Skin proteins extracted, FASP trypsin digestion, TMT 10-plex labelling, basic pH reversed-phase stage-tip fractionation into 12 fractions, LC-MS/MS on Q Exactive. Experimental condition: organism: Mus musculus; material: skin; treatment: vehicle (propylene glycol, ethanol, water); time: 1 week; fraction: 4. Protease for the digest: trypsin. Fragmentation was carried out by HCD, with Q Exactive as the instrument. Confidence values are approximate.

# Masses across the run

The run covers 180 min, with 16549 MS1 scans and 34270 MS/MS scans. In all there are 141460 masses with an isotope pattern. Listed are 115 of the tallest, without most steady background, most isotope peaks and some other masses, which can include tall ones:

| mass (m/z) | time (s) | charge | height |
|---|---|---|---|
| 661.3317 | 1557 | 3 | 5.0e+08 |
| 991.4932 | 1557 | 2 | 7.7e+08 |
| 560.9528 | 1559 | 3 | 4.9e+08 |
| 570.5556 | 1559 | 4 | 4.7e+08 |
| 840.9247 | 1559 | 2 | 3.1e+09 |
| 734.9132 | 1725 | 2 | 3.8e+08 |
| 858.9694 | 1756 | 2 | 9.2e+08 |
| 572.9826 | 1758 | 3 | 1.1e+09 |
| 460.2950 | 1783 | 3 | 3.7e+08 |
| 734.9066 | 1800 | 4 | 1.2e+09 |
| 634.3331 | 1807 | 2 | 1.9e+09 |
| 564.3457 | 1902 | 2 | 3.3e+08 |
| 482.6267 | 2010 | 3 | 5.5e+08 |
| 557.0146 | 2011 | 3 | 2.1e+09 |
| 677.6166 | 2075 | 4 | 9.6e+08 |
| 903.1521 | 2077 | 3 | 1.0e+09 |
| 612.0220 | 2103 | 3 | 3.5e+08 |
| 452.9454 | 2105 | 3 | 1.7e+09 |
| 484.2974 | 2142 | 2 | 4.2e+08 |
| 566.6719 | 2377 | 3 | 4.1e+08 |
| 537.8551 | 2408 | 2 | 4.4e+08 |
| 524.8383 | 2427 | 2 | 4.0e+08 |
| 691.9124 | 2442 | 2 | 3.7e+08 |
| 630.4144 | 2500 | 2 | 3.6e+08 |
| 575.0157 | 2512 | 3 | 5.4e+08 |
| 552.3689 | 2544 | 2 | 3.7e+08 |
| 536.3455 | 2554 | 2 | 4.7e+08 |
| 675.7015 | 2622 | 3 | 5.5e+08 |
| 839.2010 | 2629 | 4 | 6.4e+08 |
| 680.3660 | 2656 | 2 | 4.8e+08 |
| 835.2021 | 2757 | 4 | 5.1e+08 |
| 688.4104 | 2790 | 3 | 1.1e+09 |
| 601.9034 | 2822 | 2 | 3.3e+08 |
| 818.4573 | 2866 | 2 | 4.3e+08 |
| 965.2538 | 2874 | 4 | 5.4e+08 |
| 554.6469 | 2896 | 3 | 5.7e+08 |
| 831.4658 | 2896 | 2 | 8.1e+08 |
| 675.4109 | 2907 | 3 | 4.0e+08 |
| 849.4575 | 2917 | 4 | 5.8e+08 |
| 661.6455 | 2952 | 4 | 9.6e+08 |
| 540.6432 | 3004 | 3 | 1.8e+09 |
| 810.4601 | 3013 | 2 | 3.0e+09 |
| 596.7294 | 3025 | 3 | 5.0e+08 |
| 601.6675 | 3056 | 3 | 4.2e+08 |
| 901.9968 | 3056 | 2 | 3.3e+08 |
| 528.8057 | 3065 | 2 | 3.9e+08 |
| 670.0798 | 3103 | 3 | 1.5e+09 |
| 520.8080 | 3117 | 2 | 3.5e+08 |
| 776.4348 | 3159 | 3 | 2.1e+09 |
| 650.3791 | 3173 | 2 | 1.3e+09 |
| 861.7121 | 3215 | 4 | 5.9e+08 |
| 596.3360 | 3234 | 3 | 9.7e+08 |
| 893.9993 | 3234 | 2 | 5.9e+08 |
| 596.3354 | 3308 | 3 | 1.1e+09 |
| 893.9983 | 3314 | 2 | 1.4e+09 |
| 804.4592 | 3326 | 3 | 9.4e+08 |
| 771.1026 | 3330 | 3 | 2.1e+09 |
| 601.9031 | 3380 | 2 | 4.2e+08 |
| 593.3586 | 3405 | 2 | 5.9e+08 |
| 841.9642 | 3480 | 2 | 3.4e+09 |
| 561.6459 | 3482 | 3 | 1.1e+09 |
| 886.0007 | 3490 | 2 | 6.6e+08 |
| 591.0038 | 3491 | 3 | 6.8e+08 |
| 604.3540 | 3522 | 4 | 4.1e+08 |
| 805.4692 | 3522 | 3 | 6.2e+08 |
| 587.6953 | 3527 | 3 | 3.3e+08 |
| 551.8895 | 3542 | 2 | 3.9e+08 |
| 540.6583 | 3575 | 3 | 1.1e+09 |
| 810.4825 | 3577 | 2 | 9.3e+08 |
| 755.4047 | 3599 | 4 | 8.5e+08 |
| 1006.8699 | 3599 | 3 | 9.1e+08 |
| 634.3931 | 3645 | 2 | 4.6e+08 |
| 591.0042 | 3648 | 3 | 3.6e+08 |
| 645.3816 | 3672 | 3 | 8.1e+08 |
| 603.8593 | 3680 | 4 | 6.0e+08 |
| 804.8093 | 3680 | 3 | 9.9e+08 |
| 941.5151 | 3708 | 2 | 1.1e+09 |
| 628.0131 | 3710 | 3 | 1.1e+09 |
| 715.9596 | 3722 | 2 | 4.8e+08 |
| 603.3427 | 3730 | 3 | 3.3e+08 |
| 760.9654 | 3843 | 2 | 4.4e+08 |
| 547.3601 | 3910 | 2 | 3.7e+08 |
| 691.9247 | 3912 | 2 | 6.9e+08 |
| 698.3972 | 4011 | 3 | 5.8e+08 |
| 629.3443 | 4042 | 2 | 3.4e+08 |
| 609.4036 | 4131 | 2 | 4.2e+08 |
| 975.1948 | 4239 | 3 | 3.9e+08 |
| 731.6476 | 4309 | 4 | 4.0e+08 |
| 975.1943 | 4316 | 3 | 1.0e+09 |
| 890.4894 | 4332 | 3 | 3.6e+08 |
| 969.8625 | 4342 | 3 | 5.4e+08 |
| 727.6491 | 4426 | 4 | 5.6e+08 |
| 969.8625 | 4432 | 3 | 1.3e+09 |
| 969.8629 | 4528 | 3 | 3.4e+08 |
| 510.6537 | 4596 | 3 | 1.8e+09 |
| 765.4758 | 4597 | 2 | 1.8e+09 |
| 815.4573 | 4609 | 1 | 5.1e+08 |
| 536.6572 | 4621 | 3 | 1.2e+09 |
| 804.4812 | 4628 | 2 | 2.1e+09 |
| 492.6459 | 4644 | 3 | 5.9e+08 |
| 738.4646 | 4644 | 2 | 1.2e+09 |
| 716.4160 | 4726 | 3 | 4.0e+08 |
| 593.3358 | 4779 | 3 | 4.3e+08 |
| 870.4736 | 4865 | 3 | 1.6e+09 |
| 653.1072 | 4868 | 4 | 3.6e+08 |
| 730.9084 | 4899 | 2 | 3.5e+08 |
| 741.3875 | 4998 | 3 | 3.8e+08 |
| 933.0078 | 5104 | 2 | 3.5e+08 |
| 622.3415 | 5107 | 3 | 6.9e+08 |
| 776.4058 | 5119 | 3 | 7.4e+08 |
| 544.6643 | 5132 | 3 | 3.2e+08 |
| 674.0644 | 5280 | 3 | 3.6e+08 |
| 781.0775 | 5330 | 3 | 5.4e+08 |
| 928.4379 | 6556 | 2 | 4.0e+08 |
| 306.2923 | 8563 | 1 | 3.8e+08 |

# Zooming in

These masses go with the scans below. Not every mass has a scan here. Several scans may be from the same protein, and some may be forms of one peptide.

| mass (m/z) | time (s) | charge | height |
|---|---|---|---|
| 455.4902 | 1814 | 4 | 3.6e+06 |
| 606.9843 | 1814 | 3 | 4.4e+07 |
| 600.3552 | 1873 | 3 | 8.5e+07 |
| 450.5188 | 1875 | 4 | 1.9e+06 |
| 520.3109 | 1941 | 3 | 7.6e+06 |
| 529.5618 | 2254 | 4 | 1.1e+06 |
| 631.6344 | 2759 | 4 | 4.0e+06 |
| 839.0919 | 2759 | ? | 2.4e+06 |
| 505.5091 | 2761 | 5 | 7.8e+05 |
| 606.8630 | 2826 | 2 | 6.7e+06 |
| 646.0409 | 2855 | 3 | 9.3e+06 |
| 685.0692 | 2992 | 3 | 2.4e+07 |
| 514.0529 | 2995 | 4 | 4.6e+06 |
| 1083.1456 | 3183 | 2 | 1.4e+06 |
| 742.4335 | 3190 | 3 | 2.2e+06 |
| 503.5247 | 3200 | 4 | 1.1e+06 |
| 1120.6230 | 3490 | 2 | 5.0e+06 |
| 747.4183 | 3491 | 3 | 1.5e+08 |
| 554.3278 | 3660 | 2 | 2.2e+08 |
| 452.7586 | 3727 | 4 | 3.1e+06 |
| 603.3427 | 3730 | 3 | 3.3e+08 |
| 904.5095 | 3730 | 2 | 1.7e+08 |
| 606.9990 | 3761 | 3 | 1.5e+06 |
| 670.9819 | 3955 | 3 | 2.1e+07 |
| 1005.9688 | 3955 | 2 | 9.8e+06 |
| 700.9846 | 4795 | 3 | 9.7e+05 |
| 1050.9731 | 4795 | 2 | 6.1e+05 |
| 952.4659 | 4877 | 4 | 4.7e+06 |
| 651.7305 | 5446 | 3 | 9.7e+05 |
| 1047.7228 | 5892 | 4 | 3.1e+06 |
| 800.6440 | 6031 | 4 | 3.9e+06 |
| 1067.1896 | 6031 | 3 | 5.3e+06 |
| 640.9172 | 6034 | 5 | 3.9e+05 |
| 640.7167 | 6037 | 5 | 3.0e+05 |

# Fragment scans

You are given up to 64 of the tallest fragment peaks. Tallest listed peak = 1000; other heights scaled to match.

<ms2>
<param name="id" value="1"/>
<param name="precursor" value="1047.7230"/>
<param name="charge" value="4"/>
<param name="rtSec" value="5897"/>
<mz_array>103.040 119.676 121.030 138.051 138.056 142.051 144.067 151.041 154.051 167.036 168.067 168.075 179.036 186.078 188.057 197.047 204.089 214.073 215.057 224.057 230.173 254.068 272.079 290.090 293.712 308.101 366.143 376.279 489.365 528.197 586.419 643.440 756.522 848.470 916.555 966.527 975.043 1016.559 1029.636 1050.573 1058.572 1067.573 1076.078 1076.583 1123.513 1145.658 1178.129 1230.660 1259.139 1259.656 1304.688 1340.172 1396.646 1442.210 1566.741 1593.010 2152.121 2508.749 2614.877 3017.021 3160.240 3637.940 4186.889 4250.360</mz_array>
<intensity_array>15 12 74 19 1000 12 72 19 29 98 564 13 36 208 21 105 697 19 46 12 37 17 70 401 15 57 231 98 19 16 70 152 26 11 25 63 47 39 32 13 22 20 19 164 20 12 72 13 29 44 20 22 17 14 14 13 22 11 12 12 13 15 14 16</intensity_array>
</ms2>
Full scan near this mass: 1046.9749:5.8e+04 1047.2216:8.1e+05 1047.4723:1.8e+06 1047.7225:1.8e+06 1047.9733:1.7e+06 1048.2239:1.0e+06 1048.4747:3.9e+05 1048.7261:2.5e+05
Rank 1: [TMT6plex]-NSTLC[Carbamidomethyl]DLC[Carbamidomethyl]IGPLK[TMT6plex] with an N-glycan of about 2239 Da, composition not settled (high, 90%)
Labelled peaks:
138.056: oxonium HexNAc fragment
144.067: oxonium HexNAc fragment
168.067: oxonium HexNAc-2H2O
186.078: oxonium HexNAc-H2O
204.089: oxonium HexNAc
230.173: intact tag
293.712: y3^2+
366.143: oxonium HexHexNAc
376.279: y1
489.365: y2
528.197: oxonium Hex2HexNAc
586.419: y3
643.440: y4
756.522: y5
916.555: y6
975.043: Y0^2+
1029.636: y7
1076.583: Y1^2+
1178.129: Y2^2+
1259.139: Y3^2+
1304.688: y9
1340.172: Y4^2+
1396.646: parent^3+

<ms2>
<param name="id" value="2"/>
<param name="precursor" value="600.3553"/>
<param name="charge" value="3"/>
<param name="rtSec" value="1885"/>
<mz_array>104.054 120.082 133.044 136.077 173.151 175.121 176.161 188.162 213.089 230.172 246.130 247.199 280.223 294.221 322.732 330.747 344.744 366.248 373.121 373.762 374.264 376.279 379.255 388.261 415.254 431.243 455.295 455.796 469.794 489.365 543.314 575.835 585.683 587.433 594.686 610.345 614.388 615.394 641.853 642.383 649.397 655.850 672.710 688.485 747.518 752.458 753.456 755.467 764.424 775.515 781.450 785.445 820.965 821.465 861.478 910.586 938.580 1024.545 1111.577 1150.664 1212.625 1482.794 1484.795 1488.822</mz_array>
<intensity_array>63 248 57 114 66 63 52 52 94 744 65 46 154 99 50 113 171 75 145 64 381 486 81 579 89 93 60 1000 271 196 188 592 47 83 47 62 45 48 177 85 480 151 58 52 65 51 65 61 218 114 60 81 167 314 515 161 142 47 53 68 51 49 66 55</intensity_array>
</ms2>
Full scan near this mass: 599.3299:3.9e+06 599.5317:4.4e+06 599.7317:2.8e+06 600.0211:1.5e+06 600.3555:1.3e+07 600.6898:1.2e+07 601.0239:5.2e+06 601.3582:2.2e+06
Rank 1: [TMT6plex]-K[TMT6plex]TSYPDC[Carbamidomethyl]IK[TMT6plex] (very high, 99%)
Labelled peaks:
133.044: imm C(cam)
136.077: imm Y
213.089: PD internal
230.172: intact tag
294.221: b1^2+
344.744: b2^2+
373.121: PDC[Carbamidomethyl] internal
376.279: y1
379.255: b3-H2O^2+
388.261: b3^2+
431.243: y5^2+
469.794: b4^2+
489.365: y2
575.835: b6^2+
587.433: b1
594.686: parent-NH3^3+
649.397: y3
655.850: b7^2+
688.485: b2
747.518: a3
764.424: y4
775.515: b3
861.478: y5
910.586: a4
938.580: b4
1024.545: y6
1111.577: y7
1150.664: b6
1212.625: y8

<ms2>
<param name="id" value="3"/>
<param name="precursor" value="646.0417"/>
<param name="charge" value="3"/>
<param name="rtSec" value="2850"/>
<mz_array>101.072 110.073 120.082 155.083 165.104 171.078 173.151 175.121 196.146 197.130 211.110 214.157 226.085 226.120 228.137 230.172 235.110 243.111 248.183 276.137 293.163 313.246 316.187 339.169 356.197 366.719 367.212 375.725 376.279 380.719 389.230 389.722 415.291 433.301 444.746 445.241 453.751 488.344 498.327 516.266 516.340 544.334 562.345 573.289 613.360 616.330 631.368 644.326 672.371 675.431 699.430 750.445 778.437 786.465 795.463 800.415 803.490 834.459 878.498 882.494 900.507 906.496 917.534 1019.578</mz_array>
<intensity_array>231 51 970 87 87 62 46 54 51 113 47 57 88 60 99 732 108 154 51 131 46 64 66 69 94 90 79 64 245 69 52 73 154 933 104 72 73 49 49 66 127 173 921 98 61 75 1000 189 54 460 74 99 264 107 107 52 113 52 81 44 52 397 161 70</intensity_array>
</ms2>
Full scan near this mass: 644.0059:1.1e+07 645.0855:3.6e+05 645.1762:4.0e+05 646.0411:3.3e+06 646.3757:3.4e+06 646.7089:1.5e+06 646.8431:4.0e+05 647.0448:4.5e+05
Rank 1: K[TMT6plex]GTDFQLNQLEGK[TMT6plex] (high, 95%)
Labelled peaks:
101.072: imm Q
120.082: imm F
228.137: LN internal
230.172: intact tag
243.111: NQ internal
276.137: FQ internal
316.187: b4^2+
356.197: QLN internal
376.279: y1
380.719: b5-H2O^2+
389.722: b5^2+
415.291: b2
433.301: y2
444.746: b6-H2O^2+
445.241: b6-NH3^2+
453.751: b6^2+
488.344: a3
498.327: b3-H2O
516.340: b3
544.334: y3-H2O
562.345: y3
613.360: b4-H2O
631.368: b4
675.431: y4
750.445: a5
778.437: b5
786.465: y5-NH3
803.490: y5
878.498: a6
900.507: y6-NH3
906.496: b6
917.534: y6
1019.578: b7

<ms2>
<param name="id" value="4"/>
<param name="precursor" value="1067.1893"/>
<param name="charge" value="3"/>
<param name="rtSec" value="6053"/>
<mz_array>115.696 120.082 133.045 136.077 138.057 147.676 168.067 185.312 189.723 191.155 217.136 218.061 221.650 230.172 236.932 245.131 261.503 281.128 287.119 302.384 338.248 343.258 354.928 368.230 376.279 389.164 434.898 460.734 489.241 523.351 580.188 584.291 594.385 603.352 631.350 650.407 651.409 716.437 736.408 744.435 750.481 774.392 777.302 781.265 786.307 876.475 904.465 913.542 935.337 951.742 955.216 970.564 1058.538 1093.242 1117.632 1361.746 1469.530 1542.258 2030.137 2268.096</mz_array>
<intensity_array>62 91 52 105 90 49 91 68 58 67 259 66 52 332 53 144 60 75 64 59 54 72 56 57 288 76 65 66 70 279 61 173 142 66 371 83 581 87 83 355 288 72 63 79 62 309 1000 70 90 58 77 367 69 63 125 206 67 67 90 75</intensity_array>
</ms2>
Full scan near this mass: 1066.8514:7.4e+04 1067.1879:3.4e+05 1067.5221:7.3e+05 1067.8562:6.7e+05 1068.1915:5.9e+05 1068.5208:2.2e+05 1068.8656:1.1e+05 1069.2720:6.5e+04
Rank 1: [TMT6plex]-LC[Carbamidomethyl]QLC[Carbamidomethyl]PGC[Carbamidomethyl]GC[Carbamidomethyl]SSTQPFFGYVGAFK[TMT6plex] (very high, 99%)
Labelled peaks:
120.082: imm F
133.045: imm C(cam)
136.077: imm Y
217.136: PF-CO internal
218.061: GC[Carbamidomethyl] internal
230.172: intact tag
245.131: PF internal
343.258: b1
376.279: y1
523.351: y2
594.385: y3
603.352: a3
631.350: b3
651.409: y4
716.437: a4
744.435: b4
750.481: y5
876.475: a5
904.465: b5
913.542: y6
970.564: y7
1058.538: b7
1117.632: y8
1361.746: y10

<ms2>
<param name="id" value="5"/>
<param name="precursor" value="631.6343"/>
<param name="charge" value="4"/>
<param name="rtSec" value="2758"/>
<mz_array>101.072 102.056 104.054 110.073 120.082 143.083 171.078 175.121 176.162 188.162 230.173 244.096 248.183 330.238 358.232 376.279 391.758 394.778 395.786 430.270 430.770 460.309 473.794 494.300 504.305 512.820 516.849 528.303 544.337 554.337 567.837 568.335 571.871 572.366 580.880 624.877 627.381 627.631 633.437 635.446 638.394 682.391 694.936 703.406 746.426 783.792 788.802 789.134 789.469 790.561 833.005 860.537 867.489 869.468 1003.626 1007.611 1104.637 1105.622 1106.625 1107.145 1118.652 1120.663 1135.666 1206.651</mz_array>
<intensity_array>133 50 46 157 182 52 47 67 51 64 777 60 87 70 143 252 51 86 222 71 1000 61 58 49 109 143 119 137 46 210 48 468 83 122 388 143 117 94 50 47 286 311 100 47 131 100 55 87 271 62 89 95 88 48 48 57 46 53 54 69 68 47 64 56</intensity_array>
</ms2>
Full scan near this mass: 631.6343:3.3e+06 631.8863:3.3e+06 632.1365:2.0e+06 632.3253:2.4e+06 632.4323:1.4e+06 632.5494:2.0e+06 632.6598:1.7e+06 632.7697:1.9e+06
Rank 1: [TMT6plex]-K[TMT6plex]GTDFQLN[Deamidated]QLEGK[TMT6plex]K[TMT6plex] (very high, 99%)
Labelled peaks:
101.072: imm Q
102.056: imm E
120.082: imm F
230.173: intact tag
244.096: N[Deamidated]Q internal
376.279: y1
395.786: y3^2+
430.770: b4^2+
460.309: y4^2+
504.305: b5^2+
516.849: y5^2+
544.337: EGK[TMT6plex] internal
568.335: b6^2+
571.871: y6-H2O^2+
572.366: y6-NH3^2+
580.880: y6^2+
624.877: b7^2+
627.381: parent-NH3^4+
627.631: parent-NH3^4+ iso1
638.394: y7^2+
682.391: b8^2+
694.936: y8^2+
746.426: b9^2+
790.561: y3
860.537: b4
867.489: b11^2+
1007.611: b5
1135.666: b6

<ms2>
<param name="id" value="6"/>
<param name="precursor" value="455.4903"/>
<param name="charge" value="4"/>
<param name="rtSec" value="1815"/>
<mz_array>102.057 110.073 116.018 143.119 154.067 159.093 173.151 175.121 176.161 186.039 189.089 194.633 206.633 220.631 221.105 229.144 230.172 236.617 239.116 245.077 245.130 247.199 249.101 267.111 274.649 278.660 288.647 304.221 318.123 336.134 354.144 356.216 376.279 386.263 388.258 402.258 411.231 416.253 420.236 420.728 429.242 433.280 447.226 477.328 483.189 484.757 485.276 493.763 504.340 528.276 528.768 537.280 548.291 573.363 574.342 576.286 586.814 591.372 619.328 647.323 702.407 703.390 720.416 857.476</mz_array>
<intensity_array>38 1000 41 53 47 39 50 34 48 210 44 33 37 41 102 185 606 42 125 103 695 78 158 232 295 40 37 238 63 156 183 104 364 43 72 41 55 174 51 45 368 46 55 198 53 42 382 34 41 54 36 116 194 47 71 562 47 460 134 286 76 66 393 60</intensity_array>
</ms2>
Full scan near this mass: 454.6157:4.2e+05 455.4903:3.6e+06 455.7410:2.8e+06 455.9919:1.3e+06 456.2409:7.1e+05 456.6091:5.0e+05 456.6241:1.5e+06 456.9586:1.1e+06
Rank 1: [TMT6plex]-WC[Carbamidomethyl]AVSEHENTK[TMT6plex] (very high, 99%)
Labelled peaks:
102.057: imm E
110.073: imm H
159.093: imm W
230.172: intact tag
239.116: EH-CO internal
249.101: EH-H2O internal
267.111: EH internal
336.134: SEH-H2O internal
354.144: SEH internal
376.279: y1
388.258: a1
416.253: b1
420.236: y5-H2O^2+
420.728: y5-NH3^2+
429.242: y5^2+
477.328: y2
483.189: SEHE internal
484.757: y6-H2O^2+
493.763: y6^2+
528.276: y7-H2O^2+
528.768: y7-NH3^2+
537.280: y7^2+
548.291: a2
573.363: y3-H2O
574.342: y3-NH3
576.286: b2
586.814: y8^2+
591.372: y3
619.328: a3
647.323: b3
702.407: y4-H2O
703.390: y4-NH3
720.416: y4
857.476: y5

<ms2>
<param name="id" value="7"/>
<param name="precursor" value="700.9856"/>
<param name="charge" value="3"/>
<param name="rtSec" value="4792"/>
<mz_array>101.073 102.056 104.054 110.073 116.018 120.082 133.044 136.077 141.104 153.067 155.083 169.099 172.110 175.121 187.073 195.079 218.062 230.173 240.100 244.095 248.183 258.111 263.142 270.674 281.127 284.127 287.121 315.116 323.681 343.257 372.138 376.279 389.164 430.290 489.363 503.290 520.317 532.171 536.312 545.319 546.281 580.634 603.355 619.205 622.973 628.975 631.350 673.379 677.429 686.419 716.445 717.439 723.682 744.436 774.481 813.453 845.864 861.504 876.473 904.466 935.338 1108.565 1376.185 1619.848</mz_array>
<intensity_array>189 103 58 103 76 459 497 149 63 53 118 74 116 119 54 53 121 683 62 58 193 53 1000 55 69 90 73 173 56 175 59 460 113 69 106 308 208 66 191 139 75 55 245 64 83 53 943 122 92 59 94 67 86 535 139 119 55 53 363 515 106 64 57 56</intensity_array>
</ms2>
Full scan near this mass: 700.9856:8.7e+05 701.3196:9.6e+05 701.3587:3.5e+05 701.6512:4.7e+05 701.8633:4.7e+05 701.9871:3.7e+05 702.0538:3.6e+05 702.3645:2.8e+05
Compared with scan 4, this peptide measures about 1098.61 Da lighter. Shared peaks include that scan's b1, b3, b4 and b5. Shifted by that mass: that scan's y10 to 263.142 (y2 here).
Rank 1: [TMT6plex]-LC[Carbamidomethyl]QLC[Carbamidomethyl]PGC[Carbamidomethyl]GC[Carbamidomethyl]SSTQPF (high, 85%)
Labelled peaks:
101.073: imm Q
120.082: imm F
133.044: imm C(cam)
230.173: intact tag
263.142: y2
315.116: C[Carbamidomethyl]PG internal
343.257: b1
372.138: PGC[Carbamidomethyl]G internal
503.290: b2
532.171: PGC[Carbamidomethyl]GC[Carbamidomethyl] internal
603.355: a3
619.205: PGC[Carbamidomethyl]GC[Carbamidomethyl]S internal
631.350: b3
716.445: a4
744.436: b4
876.473: a5
904.466: b5

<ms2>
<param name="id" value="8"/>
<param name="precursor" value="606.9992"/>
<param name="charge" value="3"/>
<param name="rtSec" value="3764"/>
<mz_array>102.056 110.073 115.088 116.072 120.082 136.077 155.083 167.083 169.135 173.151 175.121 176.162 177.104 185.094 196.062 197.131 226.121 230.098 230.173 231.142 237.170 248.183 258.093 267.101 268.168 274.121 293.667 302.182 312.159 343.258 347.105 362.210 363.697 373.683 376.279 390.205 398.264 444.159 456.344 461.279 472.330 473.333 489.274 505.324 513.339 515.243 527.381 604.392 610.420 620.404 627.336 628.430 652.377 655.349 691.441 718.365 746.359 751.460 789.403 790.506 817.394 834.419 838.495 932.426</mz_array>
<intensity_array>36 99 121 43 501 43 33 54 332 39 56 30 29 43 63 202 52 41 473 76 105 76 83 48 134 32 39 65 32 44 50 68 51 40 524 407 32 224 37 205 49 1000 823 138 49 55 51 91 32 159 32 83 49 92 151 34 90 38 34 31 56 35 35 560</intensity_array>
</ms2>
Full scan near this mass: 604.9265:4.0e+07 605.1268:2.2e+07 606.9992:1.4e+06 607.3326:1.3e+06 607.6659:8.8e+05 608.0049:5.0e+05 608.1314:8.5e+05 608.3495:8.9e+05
Rank 1: [TMT6plex]-C[Carbamidomethyl]VPC[Carbamidomethyl]ADPVAFPK[TMT6plex] (very high, 99%)
Labelled peaks:
120.082: imm F
169.135: VP-CO internal
197.131: VP internal
230.098: PC[Carbamidomethyl]-CO internal
230.173: intact tag
237.170: y2^2+
258.093: PC[Carbamidomethyl] internal
268.168: PVA internal
312.159: DPV internal
347.105: C[Carbamidomethyl]AD internal
362.210: a1
376.279: y1
390.205: b1
444.159: PC[Carbamidomethyl]AD internal
461.279: a2
473.333: y2
489.274: b2
620.404: y3
691.441: y4
718.365: a4
746.359: b4
789.403: a5
790.506: y5
817.394: b5
932.426: b6

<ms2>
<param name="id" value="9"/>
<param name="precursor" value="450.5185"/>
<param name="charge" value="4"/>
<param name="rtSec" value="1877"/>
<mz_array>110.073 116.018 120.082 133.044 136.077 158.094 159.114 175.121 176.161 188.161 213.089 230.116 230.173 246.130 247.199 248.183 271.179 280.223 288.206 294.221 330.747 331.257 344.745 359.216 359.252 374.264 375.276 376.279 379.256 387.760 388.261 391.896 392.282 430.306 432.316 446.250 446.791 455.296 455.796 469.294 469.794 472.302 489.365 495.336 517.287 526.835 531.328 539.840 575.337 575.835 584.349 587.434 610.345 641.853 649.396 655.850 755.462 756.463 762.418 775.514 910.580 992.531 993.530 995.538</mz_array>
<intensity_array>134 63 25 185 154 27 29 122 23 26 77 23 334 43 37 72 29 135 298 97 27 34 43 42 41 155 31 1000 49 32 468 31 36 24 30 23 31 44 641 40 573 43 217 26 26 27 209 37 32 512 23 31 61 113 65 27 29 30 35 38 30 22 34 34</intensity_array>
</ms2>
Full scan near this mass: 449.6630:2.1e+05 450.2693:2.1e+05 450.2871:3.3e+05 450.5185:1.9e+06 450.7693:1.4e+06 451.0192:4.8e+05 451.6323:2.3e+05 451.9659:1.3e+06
Same neutral mass as scan 2, in a different charge state and at about the same time. Recurring here: scan 2's b3, b3^2+, b4^2+, b6^2+, b7^2+, y1, y2 and y3.
Rank 1: [TMT6plex]-K[TMT6plex]TSYPDC[Carbamidomethyl]IK[TMT6plex] (very high, 99%)
Labelled peaks:
133.044: imm C(cam)
136.077: imm Y
213.089: PD internal
230.173: intact tag
294.221: b1^2+
344.745: b2^2+
359.252: y1-NH3
376.279: y1
379.256: b3-H2O^2+
388.261: b3^2+
469.794: b4^2+
489.365: y2
575.835: b6^2+
587.434: b1
649.396: y3
655.850: b7^2+
775.514: b3

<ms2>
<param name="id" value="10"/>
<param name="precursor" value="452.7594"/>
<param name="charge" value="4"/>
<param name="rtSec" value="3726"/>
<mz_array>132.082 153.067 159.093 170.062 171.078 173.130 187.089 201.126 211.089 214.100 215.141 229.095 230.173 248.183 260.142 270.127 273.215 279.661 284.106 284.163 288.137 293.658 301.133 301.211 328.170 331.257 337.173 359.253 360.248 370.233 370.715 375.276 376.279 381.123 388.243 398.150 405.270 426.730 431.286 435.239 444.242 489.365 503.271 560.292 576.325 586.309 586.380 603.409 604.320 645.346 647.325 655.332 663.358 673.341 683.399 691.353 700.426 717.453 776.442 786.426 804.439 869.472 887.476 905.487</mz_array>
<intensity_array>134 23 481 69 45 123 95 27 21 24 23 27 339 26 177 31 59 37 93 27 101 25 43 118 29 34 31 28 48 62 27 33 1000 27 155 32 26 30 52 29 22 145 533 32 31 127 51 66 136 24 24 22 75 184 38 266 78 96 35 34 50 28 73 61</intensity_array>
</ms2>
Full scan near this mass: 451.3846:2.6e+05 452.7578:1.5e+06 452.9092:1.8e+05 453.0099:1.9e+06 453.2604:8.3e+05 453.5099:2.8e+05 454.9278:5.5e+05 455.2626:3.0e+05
Rank 1: [TMT6plex]-ASDTSITWNNLK[TMT6plex] (very high, 99%)
Labelled peaks:
159.093: imm W
173.130: SI-CO internal
201.126: SI internal
215.141: IT internal
229.095: NN internal
230.173: intact tag
260.142: TW-CO internal
270.127: TW-H2O internal
273.215: a1
288.137: TW internal
301.133: WN internal
301.211: b1
359.253: y1-NH3
360.248: a2
370.233: b2-H2O
376.279: y1
388.243: b2
489.365: y2
503.271: b3
576.325: a4
586.309: b4-H2O
586.380: y3-NH3
603.409: y3
604.320: b4
663.358: a5
673.341: b5-H2O
691.353: b5
700.426: y4-NH3
717.453: y4
776.442: a6
786.426: b6-H2O
804.439: b6
887.476: b7-H2O
905.487: b7

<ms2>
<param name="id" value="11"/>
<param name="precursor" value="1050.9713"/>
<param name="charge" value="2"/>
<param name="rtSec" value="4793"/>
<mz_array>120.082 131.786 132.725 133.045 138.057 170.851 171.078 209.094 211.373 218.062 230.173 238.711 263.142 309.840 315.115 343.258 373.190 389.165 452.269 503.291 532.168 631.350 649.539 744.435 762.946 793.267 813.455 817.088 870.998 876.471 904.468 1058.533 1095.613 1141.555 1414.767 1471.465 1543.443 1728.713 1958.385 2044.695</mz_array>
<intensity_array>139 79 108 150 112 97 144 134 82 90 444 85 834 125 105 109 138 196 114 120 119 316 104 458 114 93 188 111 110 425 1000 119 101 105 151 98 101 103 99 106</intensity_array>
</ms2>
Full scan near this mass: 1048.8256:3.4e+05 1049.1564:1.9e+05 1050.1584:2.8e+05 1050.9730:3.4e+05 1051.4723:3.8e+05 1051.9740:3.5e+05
Same neutral mass as scan 7, in a different charge state and at about the same time. The peaks in common include that scan's b1, b2, b3, b4, b5 and y2.
Rank 1: [TMT6plex]-LC[Carbamidomethyl]QLC[Carbamidomethyl]PGC[Carbamidomethyl]GC[Carbamidomethyl]SSTQPF (high, 90%)
Labelled peaks:
120.082: imm F
133.045: imm C(cam)
218.062: GC[Carbamidomethyl] internal
230.173: intact tag
263.142: y2
315.115: C[Carbamidomethyl]PG internal
343.258: b1
373.190: y3-H2O
503.291: b2
532.168: PGC[Carbamidomethyl]GC[Carbamidomethyl] internal
631.350: b3
744.435: b4
876.471: a5
904.468: b5

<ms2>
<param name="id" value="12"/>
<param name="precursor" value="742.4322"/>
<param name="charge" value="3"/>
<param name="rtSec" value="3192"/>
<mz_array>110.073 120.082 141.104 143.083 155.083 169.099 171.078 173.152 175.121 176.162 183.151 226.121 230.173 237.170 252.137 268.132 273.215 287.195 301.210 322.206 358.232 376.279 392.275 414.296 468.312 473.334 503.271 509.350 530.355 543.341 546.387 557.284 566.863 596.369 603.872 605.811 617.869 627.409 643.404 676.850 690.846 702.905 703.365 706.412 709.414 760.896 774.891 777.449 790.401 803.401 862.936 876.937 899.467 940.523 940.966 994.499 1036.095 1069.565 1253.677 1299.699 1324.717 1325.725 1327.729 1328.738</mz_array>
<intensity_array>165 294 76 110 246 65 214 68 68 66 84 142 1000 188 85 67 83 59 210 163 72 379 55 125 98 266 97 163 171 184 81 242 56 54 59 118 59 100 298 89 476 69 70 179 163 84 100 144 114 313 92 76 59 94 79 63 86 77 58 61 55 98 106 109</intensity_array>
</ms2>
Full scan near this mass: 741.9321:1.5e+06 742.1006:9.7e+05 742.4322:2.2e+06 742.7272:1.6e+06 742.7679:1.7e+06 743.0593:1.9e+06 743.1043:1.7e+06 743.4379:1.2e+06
Rank 1: no peptide assigned

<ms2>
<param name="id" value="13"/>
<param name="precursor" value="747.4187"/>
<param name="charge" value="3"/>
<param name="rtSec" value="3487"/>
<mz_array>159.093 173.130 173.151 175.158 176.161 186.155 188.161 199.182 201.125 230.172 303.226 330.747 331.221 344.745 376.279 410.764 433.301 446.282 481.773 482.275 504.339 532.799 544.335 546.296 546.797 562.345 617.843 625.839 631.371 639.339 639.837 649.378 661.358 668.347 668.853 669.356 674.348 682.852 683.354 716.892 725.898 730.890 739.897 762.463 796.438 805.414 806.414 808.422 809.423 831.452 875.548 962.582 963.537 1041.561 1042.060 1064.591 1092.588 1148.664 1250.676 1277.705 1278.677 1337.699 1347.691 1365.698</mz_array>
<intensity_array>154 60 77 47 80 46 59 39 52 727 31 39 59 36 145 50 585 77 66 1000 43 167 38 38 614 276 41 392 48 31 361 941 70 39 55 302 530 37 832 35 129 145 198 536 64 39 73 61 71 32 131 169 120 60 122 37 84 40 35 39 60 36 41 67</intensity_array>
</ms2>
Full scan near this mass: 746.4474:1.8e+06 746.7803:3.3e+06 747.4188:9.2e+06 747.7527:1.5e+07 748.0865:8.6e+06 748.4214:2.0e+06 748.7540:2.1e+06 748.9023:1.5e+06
Rank 1: [TMT6plex]-TK[TMT6plex]C[Carbamidomethyl]DEWSIISEGK[TMT6plex] (very high, 99%)
Labelled peaks:
159.093: imm W
173.130: SI-CO internal
201.125: SI internal
230.172: intact tag
303.226: a1
331.221: b1
344.745: b2^2+
376.279: y1
433.301: y2
482.275: b4^2+
544.335: y3-H2O
546.797: b5^2+
562.345: y3
631.371: y4-H2O
639.837: b6^2+
649.378: y4
674.348: b7-H2O^2+
683.354: b7^2+
730.890: b8-H2O^2+
739.897: b8^2+
762.463: y5
796.438: b9^2+
875.548: y6
962.582: y7
963.537: b4
1064.591: a5
1092.588: b5
1148.664: y8
1250.676: a6
1277.705: y9
1278.677: b6
1337.699: a7
1347.691: b7-H2O
1365.698: b7

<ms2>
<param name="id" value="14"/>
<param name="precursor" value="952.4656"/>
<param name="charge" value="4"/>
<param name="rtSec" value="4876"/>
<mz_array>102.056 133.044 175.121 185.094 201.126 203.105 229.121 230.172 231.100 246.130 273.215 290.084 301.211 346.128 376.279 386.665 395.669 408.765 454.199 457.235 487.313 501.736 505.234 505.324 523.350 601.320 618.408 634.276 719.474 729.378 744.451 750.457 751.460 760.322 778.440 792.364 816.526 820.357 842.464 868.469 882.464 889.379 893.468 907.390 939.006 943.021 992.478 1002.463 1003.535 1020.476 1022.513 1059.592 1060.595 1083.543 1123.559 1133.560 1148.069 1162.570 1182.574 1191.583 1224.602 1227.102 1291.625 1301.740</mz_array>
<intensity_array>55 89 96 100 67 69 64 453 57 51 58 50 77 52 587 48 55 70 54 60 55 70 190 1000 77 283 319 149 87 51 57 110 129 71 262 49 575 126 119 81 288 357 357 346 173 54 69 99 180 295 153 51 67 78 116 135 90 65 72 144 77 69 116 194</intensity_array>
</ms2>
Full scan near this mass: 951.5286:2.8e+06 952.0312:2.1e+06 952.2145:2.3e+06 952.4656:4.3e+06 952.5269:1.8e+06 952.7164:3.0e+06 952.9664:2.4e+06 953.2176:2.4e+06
Rank 1: [TMT6plex]-C[Carbamidomethyl]DEWSIISEGK[TMT6plex]IEC[Carbamidomethyl]ESAETTEDC[Carbamidomethyl]IEK[TMT6plex] selected as M+1 (very high, 99%)
Labelled peaks:
102.056: imm E
133.044: imm C(cam)
185.094: TT-H2O internal
201.126: SI internal
203.105: TT internal
230.172: intact tag
231.100: ET internal
290.084: EC[Carbamidomethyl] internal
346.128: TED internal
376.279: y1
487.313: y2-H2O
505.234: b2
505.324: y2
618.408: y3
634.276: b3
778.440: y4
792.364: a4
820.357: b4
882.464: b11^2+
889.379: b5-H2O
893.468: y5
907.390: b5
939.006: b12^2+
992.478: a6
1002.463: b6-H2O
1003.535: b13^2+
1020.476: b6
1022.513: y6
1083.543: b14^2+
1123.559: y7
1133.560: b7
1148.069: b15^2+
1182.574: b16-H2O^2+
1191.583: b16^2+
1224.602: y8
1227.102: b17^2+
1291.625: b18^2+

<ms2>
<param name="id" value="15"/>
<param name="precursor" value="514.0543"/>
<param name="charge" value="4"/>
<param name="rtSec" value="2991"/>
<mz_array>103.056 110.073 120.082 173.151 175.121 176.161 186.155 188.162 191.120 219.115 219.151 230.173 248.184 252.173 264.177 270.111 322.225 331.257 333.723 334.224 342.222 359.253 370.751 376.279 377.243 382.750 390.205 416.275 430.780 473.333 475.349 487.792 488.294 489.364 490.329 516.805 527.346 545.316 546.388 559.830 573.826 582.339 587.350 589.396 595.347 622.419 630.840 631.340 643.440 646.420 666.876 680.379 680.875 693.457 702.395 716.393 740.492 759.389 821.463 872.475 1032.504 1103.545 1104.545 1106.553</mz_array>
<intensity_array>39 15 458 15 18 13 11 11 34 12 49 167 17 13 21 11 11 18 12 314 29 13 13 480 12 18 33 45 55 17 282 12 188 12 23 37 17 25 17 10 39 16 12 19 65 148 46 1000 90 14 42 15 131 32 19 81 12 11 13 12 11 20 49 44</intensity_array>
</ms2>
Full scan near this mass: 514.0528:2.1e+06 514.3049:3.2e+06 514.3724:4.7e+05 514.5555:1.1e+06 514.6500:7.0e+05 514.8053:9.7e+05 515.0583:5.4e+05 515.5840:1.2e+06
Rank 1: [TMT6plex]-C[Carbamidomethyl]LK[TMT6plex]DGGGDVAFVK[TMT6plex] (very high, 99%)
Labelled peaks:
120.082: imm F
191.120: AF-CO internal
219.115: AF internal
230.173: intact tag
359.253: y1-NH3
376.279: y1
390.205: b1
430.780: b3^2+
475.349: y2
488.294: b4^2+
516.805: b5^2+
545.316: b6^2+
573.826: b7^2+
622.419: y3
631.340: b8^2+
680.875: b9^2+
693.457: y4
716.393: b10^2+

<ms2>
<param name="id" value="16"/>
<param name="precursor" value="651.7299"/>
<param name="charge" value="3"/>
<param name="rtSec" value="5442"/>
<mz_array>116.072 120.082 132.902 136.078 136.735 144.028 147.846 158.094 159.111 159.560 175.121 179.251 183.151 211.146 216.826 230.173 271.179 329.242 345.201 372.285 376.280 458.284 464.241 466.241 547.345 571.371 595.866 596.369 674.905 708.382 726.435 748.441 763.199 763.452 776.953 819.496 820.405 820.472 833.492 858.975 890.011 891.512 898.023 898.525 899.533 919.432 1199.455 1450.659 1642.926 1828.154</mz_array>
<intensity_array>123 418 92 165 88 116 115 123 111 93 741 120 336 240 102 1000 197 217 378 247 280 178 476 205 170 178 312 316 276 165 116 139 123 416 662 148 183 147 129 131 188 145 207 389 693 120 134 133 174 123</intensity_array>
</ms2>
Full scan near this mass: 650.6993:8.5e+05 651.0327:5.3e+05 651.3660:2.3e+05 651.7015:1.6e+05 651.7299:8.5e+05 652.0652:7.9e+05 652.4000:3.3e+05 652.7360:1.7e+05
Rank 1: [TMT6plex]-DLLFK[TMT6plex]DSAFGLLR (very high, 99%)
Labelled peaks:
120.082: imm F
158.094: y1-NH3
175.121: y1
230.173: intact tag
271.179: y2-NH3
345.201: b1
458.284: b2
571.371: b3
595.866: b6^2+
596.369: b6^2+ iso1
674.905: b8^2+
748.441: b9^2+
763.452: y7
776.953: b10^2+
833.492: b11^2+

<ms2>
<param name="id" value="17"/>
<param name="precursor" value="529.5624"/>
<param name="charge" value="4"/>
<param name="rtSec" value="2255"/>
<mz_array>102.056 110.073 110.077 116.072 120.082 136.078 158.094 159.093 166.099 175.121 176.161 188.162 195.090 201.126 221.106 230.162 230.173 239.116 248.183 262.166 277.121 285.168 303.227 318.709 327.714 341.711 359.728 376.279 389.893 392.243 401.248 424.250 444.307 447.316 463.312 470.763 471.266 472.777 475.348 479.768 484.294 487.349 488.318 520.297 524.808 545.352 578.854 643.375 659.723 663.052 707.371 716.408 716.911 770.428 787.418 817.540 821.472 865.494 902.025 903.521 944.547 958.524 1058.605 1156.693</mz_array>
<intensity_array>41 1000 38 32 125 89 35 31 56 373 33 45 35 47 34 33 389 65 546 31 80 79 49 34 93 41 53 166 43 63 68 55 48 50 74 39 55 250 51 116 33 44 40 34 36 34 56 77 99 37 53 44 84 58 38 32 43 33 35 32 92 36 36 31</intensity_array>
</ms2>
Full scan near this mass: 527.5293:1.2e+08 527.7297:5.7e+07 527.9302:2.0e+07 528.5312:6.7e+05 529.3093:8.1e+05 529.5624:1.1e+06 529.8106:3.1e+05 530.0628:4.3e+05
Rank 1: [TMT6plex]-HTTIFEVLPEK[TMT6plex]ADR selected as M+1 (very high, 99%)
Labelled peaks:
102.056: imm E
110.073: imm H
120.082: imm F
158.094: y1-NH3
175.121: y1
230.173: intact tag
277.121: FE internal
285.168: b3^2+
341.711: b4^2+
359.728: y4^2+
424.250: y5^2+
470.763: b6-H2O^2+
471.266: b6-H2O^2+ iso1
472.777: y6^2+
479.768: b6^2+
520.297: b7-H2O^2+
524.808: parent-H2O^4+
578.854: y8^2+
643.375: y9^2+
716.911: y10^2+
770.428: PEK[TMT6plex]AD internal
865.494: y13-H2O^2+
944.547: y6
958.524: b6
1156.693: y8

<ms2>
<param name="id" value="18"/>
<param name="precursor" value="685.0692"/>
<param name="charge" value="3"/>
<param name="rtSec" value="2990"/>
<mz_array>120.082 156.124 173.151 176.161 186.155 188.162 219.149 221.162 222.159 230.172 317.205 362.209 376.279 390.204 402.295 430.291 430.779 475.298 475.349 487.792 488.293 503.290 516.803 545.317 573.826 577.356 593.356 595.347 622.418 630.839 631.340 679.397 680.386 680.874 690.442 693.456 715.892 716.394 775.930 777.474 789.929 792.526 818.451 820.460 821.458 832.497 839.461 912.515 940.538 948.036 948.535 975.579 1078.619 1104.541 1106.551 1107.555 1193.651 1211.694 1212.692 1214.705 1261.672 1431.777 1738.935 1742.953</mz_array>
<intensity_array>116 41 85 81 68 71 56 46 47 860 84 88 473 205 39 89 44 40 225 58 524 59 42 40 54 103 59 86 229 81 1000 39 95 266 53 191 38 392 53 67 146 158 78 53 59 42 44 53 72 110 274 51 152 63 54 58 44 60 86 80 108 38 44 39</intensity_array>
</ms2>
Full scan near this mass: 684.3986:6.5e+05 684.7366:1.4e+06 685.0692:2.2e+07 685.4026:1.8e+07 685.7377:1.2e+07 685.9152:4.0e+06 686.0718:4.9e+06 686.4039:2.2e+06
The same neutral mass as scan 15, in a different charge state and at about the same time. Recurring here: that scan's b7^2+, b8^2+, b9^2+, b10^2+, y1, y2, y3 and y4.
Rank 1: [TMT6plex]-C[Carbamidomethyl]LK[TMT6plex]DGGGDVAFVK[TMT6plex] (very high, 99%)
Labelled peaks:
120.082: imm F
230.172: intact tag
362.209: a1
376.279: y1
390.204: b1
430.779: b3^2+
475.298: a2
475.349: y2
488.293: b4^2+
503.290: b2
516.803: b5^2+
545.317: b6^2+
573.826: b7^2+
622.418: y3
631.340: b8^2+
679.397: parent-NH3^3+
680.874: b9^2+
693.456: y4
716.394: b10^2+
789.929: b11^2+
792.526: y5
832.497: y12^2+
839.461: b12^2+
975.579: b4
1078.619: y9
1193.651: y10
1261.672: b8
1431.777: b10

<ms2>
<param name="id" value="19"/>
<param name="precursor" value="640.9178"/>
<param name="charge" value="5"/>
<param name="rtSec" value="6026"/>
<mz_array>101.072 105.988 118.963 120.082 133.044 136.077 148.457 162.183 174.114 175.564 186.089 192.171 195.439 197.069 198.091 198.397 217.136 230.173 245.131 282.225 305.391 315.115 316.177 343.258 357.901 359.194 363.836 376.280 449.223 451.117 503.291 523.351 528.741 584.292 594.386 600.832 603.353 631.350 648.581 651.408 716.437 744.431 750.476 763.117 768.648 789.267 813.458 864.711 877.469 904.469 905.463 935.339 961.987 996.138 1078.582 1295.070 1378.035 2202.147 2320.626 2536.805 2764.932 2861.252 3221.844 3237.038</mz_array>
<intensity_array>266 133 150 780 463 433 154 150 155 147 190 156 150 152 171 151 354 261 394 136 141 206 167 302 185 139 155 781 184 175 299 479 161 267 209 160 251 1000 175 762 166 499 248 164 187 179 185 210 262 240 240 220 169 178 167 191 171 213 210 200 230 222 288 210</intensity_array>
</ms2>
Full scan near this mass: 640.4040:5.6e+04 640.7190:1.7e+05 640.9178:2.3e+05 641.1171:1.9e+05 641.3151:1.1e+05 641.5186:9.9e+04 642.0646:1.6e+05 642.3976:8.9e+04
Rank 1: [TMT6plex]-LC[Carbamidomethyl]QLC[Carbamidomethyl]PGC[Carbamidomethyl]GC[Carbamidomethyl]SSTQPFFGYVGAFK[TMT6plex] selected as M+1 (high, 90%)
Labelled peaks:
101.072: imm Q
120.082: imm F
133.044: imm C(cam)
136.077: imm Y
230.173: intact tag
315.115: C[Carbamidomethyl]PG internal
343.258: b1
376.280: y1
449.223: PFFG internal
503.291: b2
523.351: y2
594.386: y3
603.353: a3
631.350: b3
651.408: y4
716.437: a4
744.431: b4
750.476: y5
904.469: b5

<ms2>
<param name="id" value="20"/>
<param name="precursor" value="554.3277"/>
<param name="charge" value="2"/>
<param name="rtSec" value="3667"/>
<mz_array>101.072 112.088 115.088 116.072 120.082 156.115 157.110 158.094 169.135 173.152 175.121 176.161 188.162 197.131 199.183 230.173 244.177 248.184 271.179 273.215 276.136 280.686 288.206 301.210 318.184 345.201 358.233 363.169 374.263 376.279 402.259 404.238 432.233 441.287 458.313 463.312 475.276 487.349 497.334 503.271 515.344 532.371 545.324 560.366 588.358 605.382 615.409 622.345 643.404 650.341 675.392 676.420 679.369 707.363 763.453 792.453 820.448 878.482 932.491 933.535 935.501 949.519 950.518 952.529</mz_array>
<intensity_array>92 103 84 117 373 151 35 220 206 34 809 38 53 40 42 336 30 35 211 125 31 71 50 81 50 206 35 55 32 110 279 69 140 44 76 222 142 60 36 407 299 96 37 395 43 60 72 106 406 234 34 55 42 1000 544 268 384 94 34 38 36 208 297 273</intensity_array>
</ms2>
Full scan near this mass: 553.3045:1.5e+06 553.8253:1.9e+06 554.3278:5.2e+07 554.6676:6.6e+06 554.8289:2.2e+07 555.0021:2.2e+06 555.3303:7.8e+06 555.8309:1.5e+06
Relative to scan 16, this peptide measures about 845.53 Da lighter. Recurring here: scan 16's b1, y1 and y7.
Rank 1: [TMT6plex]-DSAFGLLR (very high, 99%)
Labelled peaks:
112.088: imm R-NH3
120.082: imm F
157.110: y1-H2O
158.094: y1-NH3
175.121: y1
230.173: intact tag
271.179: y2-NH3
276.136: AFG internal
288.206: y2
318.184: FGL internal
345.201: b1
363.169: SAFG internal
404.238: a2
432.233: b2
441.287: y4-NH3
458.313: y4
475.276: a3
503.271: b3
545.324: parent-H2O^2+
588.358: y5-NH3
605.382: y5
622.345: a4
650.341: b4
676.420: y6
679.369: a5
707.363: b5
763.453: y7
792.453: a6
820.448: b6
933.535: b7

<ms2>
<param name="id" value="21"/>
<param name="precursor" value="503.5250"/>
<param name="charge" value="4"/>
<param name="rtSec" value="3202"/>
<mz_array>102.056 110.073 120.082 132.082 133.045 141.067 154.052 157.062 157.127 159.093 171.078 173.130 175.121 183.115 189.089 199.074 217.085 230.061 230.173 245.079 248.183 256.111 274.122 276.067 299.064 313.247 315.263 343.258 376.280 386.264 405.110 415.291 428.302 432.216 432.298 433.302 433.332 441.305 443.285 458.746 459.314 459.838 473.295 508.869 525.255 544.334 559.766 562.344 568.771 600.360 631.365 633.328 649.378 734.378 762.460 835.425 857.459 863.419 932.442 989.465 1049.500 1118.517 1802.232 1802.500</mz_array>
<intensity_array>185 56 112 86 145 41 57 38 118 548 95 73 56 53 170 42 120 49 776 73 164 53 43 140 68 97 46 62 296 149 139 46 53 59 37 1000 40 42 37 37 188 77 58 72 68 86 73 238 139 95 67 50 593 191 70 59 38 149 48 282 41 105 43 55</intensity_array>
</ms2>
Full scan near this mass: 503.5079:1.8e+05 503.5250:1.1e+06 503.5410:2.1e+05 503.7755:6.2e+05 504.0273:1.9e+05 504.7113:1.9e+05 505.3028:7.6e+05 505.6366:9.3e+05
Compared with scan 13, this peptide measures about 229.16 Da lighter. Shared peaks include that scan's y1, y2, y3, y4 and y5. Moved by the same mass, divided by the ion's charge: that scan's b4 to 734.378, b5 to 863.419, b5^2+ to 432.216, b6 to 1049.500, b6^2+ to 525.255.
Rank 1: TK[TMT6plex]C[Carbamidomethyl]DEWSIISEGK[TMT6plex] (very high, 99%)
Labelled peaks:
102.056: imm E
133.045: imm C(cam)
159.093: imm W
189.089: SE-CO internal
199.074: SE-H2O internal
217.085: SE internal
230.173: intact tag
245.079: DE internal
256.111: WS-H2O internal
274.122: WS internal
276.067: C[Carbamidomethyl]D internal
376.280: y1
405.110: C[Carbamidomethyl]DE internal
415.291: y2-H2O
432.216: b5^2+
433.302: y2
441.305: b2-H2O
459.314: b2
525.255: b6^2+
544.334: y3-H2O
559.766: b7-H2O^2+
562.344: y3
568.771: b7^2+
631.365: y4-H2O
633.328: K[TMT6plex]C[Carbamidomethyl]D internal
649.378: y4
734.378: b4
762.460: y5
835.425: a5
863.419: b5
1049.500: b6
1118.517: b7-H2O

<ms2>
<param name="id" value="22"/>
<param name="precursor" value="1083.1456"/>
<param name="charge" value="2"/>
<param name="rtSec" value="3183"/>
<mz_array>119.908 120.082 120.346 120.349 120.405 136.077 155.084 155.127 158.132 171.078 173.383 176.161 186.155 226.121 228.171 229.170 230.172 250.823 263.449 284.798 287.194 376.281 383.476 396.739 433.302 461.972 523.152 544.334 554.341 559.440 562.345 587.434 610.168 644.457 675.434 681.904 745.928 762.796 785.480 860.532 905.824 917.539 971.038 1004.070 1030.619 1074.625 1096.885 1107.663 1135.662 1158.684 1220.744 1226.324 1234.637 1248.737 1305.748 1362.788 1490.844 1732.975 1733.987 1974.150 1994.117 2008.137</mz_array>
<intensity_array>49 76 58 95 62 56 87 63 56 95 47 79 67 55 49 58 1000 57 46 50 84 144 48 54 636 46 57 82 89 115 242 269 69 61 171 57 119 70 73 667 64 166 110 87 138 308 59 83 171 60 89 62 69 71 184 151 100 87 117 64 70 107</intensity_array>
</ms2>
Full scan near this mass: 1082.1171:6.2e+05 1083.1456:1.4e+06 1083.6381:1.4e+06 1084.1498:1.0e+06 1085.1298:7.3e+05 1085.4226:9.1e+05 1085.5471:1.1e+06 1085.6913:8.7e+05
Compared with scan 3, the neutral mass is about 229.17 Da heavier. The peaks in common include scan 3's y1, y2, y3, y4 and y6. Shifted by that mass: that scan's b2 to 644.457, b4 to 860.532, b6 to 1135.662, b7 to 1248.737.
Rank 1: [TMT6plex]-K[TMT6plex]GTDFQLNQLEGK[TMT6plex] (very high, 99%)
Labelled peaks:
120.082: imm F
230.172: intact tag
376.281: y1
433.302: y2
544.334: y3-H2O
559.440: a1
562.345: y3
587.434: b1
644.457: b2
675.434: y4
681.904: b8^2+
745.928: b9^2+
785.480: y5-H2O
860.532: b4
917.539: y6
1030.619: y7
1074.625: parent-NH3^2+
1107.663: a6
1135.662: b6
1158.684: y8
1220.744: a7
1248.737: b7
1305.748: y9
1362.788: b8
1490.844: b9
1732.975: b11
1733.987: b11 iso1

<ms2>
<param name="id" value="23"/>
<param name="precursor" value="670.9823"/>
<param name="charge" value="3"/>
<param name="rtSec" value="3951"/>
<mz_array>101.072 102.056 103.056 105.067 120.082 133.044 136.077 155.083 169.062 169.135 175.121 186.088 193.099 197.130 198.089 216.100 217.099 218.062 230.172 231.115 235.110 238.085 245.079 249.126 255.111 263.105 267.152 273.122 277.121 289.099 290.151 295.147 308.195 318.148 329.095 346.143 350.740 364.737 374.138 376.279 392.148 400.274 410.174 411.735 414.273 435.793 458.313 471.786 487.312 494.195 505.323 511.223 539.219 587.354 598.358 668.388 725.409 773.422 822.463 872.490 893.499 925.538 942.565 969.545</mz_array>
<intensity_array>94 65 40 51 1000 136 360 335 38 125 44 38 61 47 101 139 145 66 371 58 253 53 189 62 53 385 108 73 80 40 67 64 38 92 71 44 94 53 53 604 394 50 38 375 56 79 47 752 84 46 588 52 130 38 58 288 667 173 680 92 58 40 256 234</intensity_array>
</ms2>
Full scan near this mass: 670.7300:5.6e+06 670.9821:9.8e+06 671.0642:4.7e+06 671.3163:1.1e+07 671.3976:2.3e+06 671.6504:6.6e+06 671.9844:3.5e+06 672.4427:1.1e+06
Rank 1: FDEFFSQGC[Carbamidomethyl]APGYEK[TMT6plex] (very high, 99%)
Labelled peaks:
101.072: imm Q
102.056: imm E
120.082: imm F
133.044: imm C(cam)
136.077: imm Y
155.083: PG internal
186.088: QG internal
198.089: SQ-H2O internal
216.100: SQ internal
218.062: GC[Carbamidomethyl] internal
230.172: intact tag
235.110: a2
245.079: DE internal
249.126: EF-CO internal
255.111: SQG-H2O internal
263.105: b2
267.152: FF-CO internal
273.122: SQG internal
277.121: EF internal
289.099: GC[Carbamidomethyl]A internal
295.147: FF internal
318.148: PGY internal
374.138: b3-H2O
376.279: y1
392.148: b3
411.735: y5^2+
487.312: y2-H2O
505.323: y2
511.223: a4
539.219: b4
668.388: y3
725.409: y4
822.463: y5
893.499: y6

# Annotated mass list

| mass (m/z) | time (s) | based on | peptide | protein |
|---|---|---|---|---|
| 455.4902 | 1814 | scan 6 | [TMT6plex]-WC[Carbamidomethyl]AVSEHENTK[TMT6plex] | Tf |
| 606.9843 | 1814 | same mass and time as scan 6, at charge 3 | [TMT6plex]-WC[Carbamidomethyl]AVSEHENTK[TMT6plex] | Tf |
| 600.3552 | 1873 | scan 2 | [TMT6plex]-K[TMT6plex]TSYPDC[Carbamidomethyl]IK[TMT6plex] | Tf |
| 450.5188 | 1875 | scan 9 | [TMT6plex]-K[TMT6plex]TSYPDC[Carbamidomethyl]IK[TMT6plex] | Tf |
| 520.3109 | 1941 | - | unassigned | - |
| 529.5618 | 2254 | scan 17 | [TMT6plex]-HTTIFEVLPEK[TMT6plex]ADR selected as M+1 | Tf |
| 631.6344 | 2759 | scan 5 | [TMT6plex]-K[TMT6plex]GTDFQLN[Deamidated]QLEGK[TMT6plex]K[TMT6plex] | Tf |
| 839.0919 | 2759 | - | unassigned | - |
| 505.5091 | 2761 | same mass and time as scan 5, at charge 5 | [TMT6plex]-K[TMT6plex]GTDFQLN[Deamidated]QLEGK[TMT6plex]K[TMT6plex] | Tf |
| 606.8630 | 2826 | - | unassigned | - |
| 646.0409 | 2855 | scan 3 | K[TMT6plex]GTDFQLNQLEGK[TMT6plex] | Tf |
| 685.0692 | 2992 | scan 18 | [TMT6plex]-C[Carbamidomethyl]LK[TMT6plex]DGGGDVAFVK[TMT6plex] | Tf |
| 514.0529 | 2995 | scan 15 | [TMT6plex]-C[Carbamidomethyl]LK[TMT6plex]DGGGDVAFVK[TMT6plex] | Tf |
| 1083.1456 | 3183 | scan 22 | [TMT6plex]-K[TMT6plex]GTDFQLNQLEGK[TMT6plex] | Tf |
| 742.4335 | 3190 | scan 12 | unassigned | - |
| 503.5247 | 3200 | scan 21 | TK[TMT6plex]C[Carbamidomethyl]DEWSIISEGK[TMT6plex] | Tf |
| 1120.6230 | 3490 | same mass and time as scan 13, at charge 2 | [TMT6plex]-TK[TMT6plex]C[Carbamidomethyl]DEWSIISEGK[TMT6plex] | Tf |
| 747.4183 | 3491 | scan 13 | [TMT6plex]-TK[TMT6plex]C[Carbamidomethyl]DEWSIISEGK[TMT6plex] | Tf |
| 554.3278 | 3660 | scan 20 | [TMT6plex]-DSAFGLLR | Tf |
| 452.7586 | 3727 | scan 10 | [TMT6plex]-ASDTSITWNNLK[TMT6plex] | Tf |
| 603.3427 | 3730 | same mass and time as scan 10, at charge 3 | [TMT6plex]-ASDTSITWNNLK[TMT6plex] | Tf |
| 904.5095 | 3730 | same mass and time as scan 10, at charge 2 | [TMT6plex]-ASDTSITWNNLK[TMT6plex] | Tf |
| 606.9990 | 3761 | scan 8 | [TMT6plex]-C[Carbamidomethyl]VPC[Carbamidomethyl]ADPVAFPK[TMT6plex] | Tf |
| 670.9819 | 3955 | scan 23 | FDEFFSQGC[Carbamidomethyl]APGYEK[TMT6plex] | Tf |
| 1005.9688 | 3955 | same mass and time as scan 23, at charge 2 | FDEFFSQGC[Carbamidomethyl]APGYEK[TMT6plex] | Tf |
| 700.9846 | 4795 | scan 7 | [TMT6plex]-LC[Carbamidomethyl]QLC[Carbamidomethyl]PGC[Carbamidomethyl]GC[Carbamidomethyl]SSTQPF | Tf |
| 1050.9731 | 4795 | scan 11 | [TMT6plex]-LC[Carbamidomethyl]QLC[Carbamidomethyl]PGC[Carbamidomethyl]GC[Carbamidomethyl]SSTQPF | Tf |
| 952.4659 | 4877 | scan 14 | [TMT6plex]-C[Carbamidomethyl]DEWSIISEGK[TMT6plex]IEC[Carbamidomethyl]ESAETTEDC[Carbamidomethyl]IEK[TMT6plex] selected as M+1 | Tf |
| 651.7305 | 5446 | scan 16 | [TMT6plex]-DLLFK[TMT6plex]DSAFGLLR | Tf |
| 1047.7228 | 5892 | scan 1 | [TMT6plex]-NSTLC[Carbamidomethyl]DLC[Carbamidomethyl]IGPLK[TMT6plex] carrying about 2239 Da of N-glycan of unsettled composition | Tf |
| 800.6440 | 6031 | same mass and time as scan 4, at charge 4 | [TMT6plex]-LC[Carbamidomethyl]QLC[Carbamidomethyl]PGC[Carbamidomethyl]GC[Carbamidomethyl]SSTQPFFGYVGAFK[TMT6plex] | Tf |
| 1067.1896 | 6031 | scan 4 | [TMT6plex]-LC[Carbamidomethyl]QLC[Carbamidomethyl]PGC[Carbamidomethyl]GC[Carbamidomethyl]SSTQPFFGYVGAFK[TMT6plex] | Tf |
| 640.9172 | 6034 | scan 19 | [TMT6plex]-LC[Carbamidomethyl]QLC[Carbamidomethyl]PGC[Carbamidomethyl]GC[Carbamidomethyl]SSTQPFFGYVGAFK[TMT6plex] selected as M+1 | Tf |
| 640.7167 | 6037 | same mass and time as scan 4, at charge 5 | [TMT6plex]-LC[Carbamidomethyl]QLC[Carbamidomethyl]PGC[Carbamidomethyl]GC[Carbamidomethyl]SSTQPFFGYVGAFK[TMT6plex] | Tf |

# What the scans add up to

- Scans 1, 2, 3, 4, 5, 6, 7, 8, 9, 10, 11, 13, 14, 15, 16, 17, 18, 19, 20, 21, 22 and 23: 16 peptides of Serotransferrin (Tf, Q921I1, Mus musculus). These scans cover residues 27-37, 61-69, 122-135, 177-239, 311-323, 371-398, 456-467 and 498-525 of its 697 residues.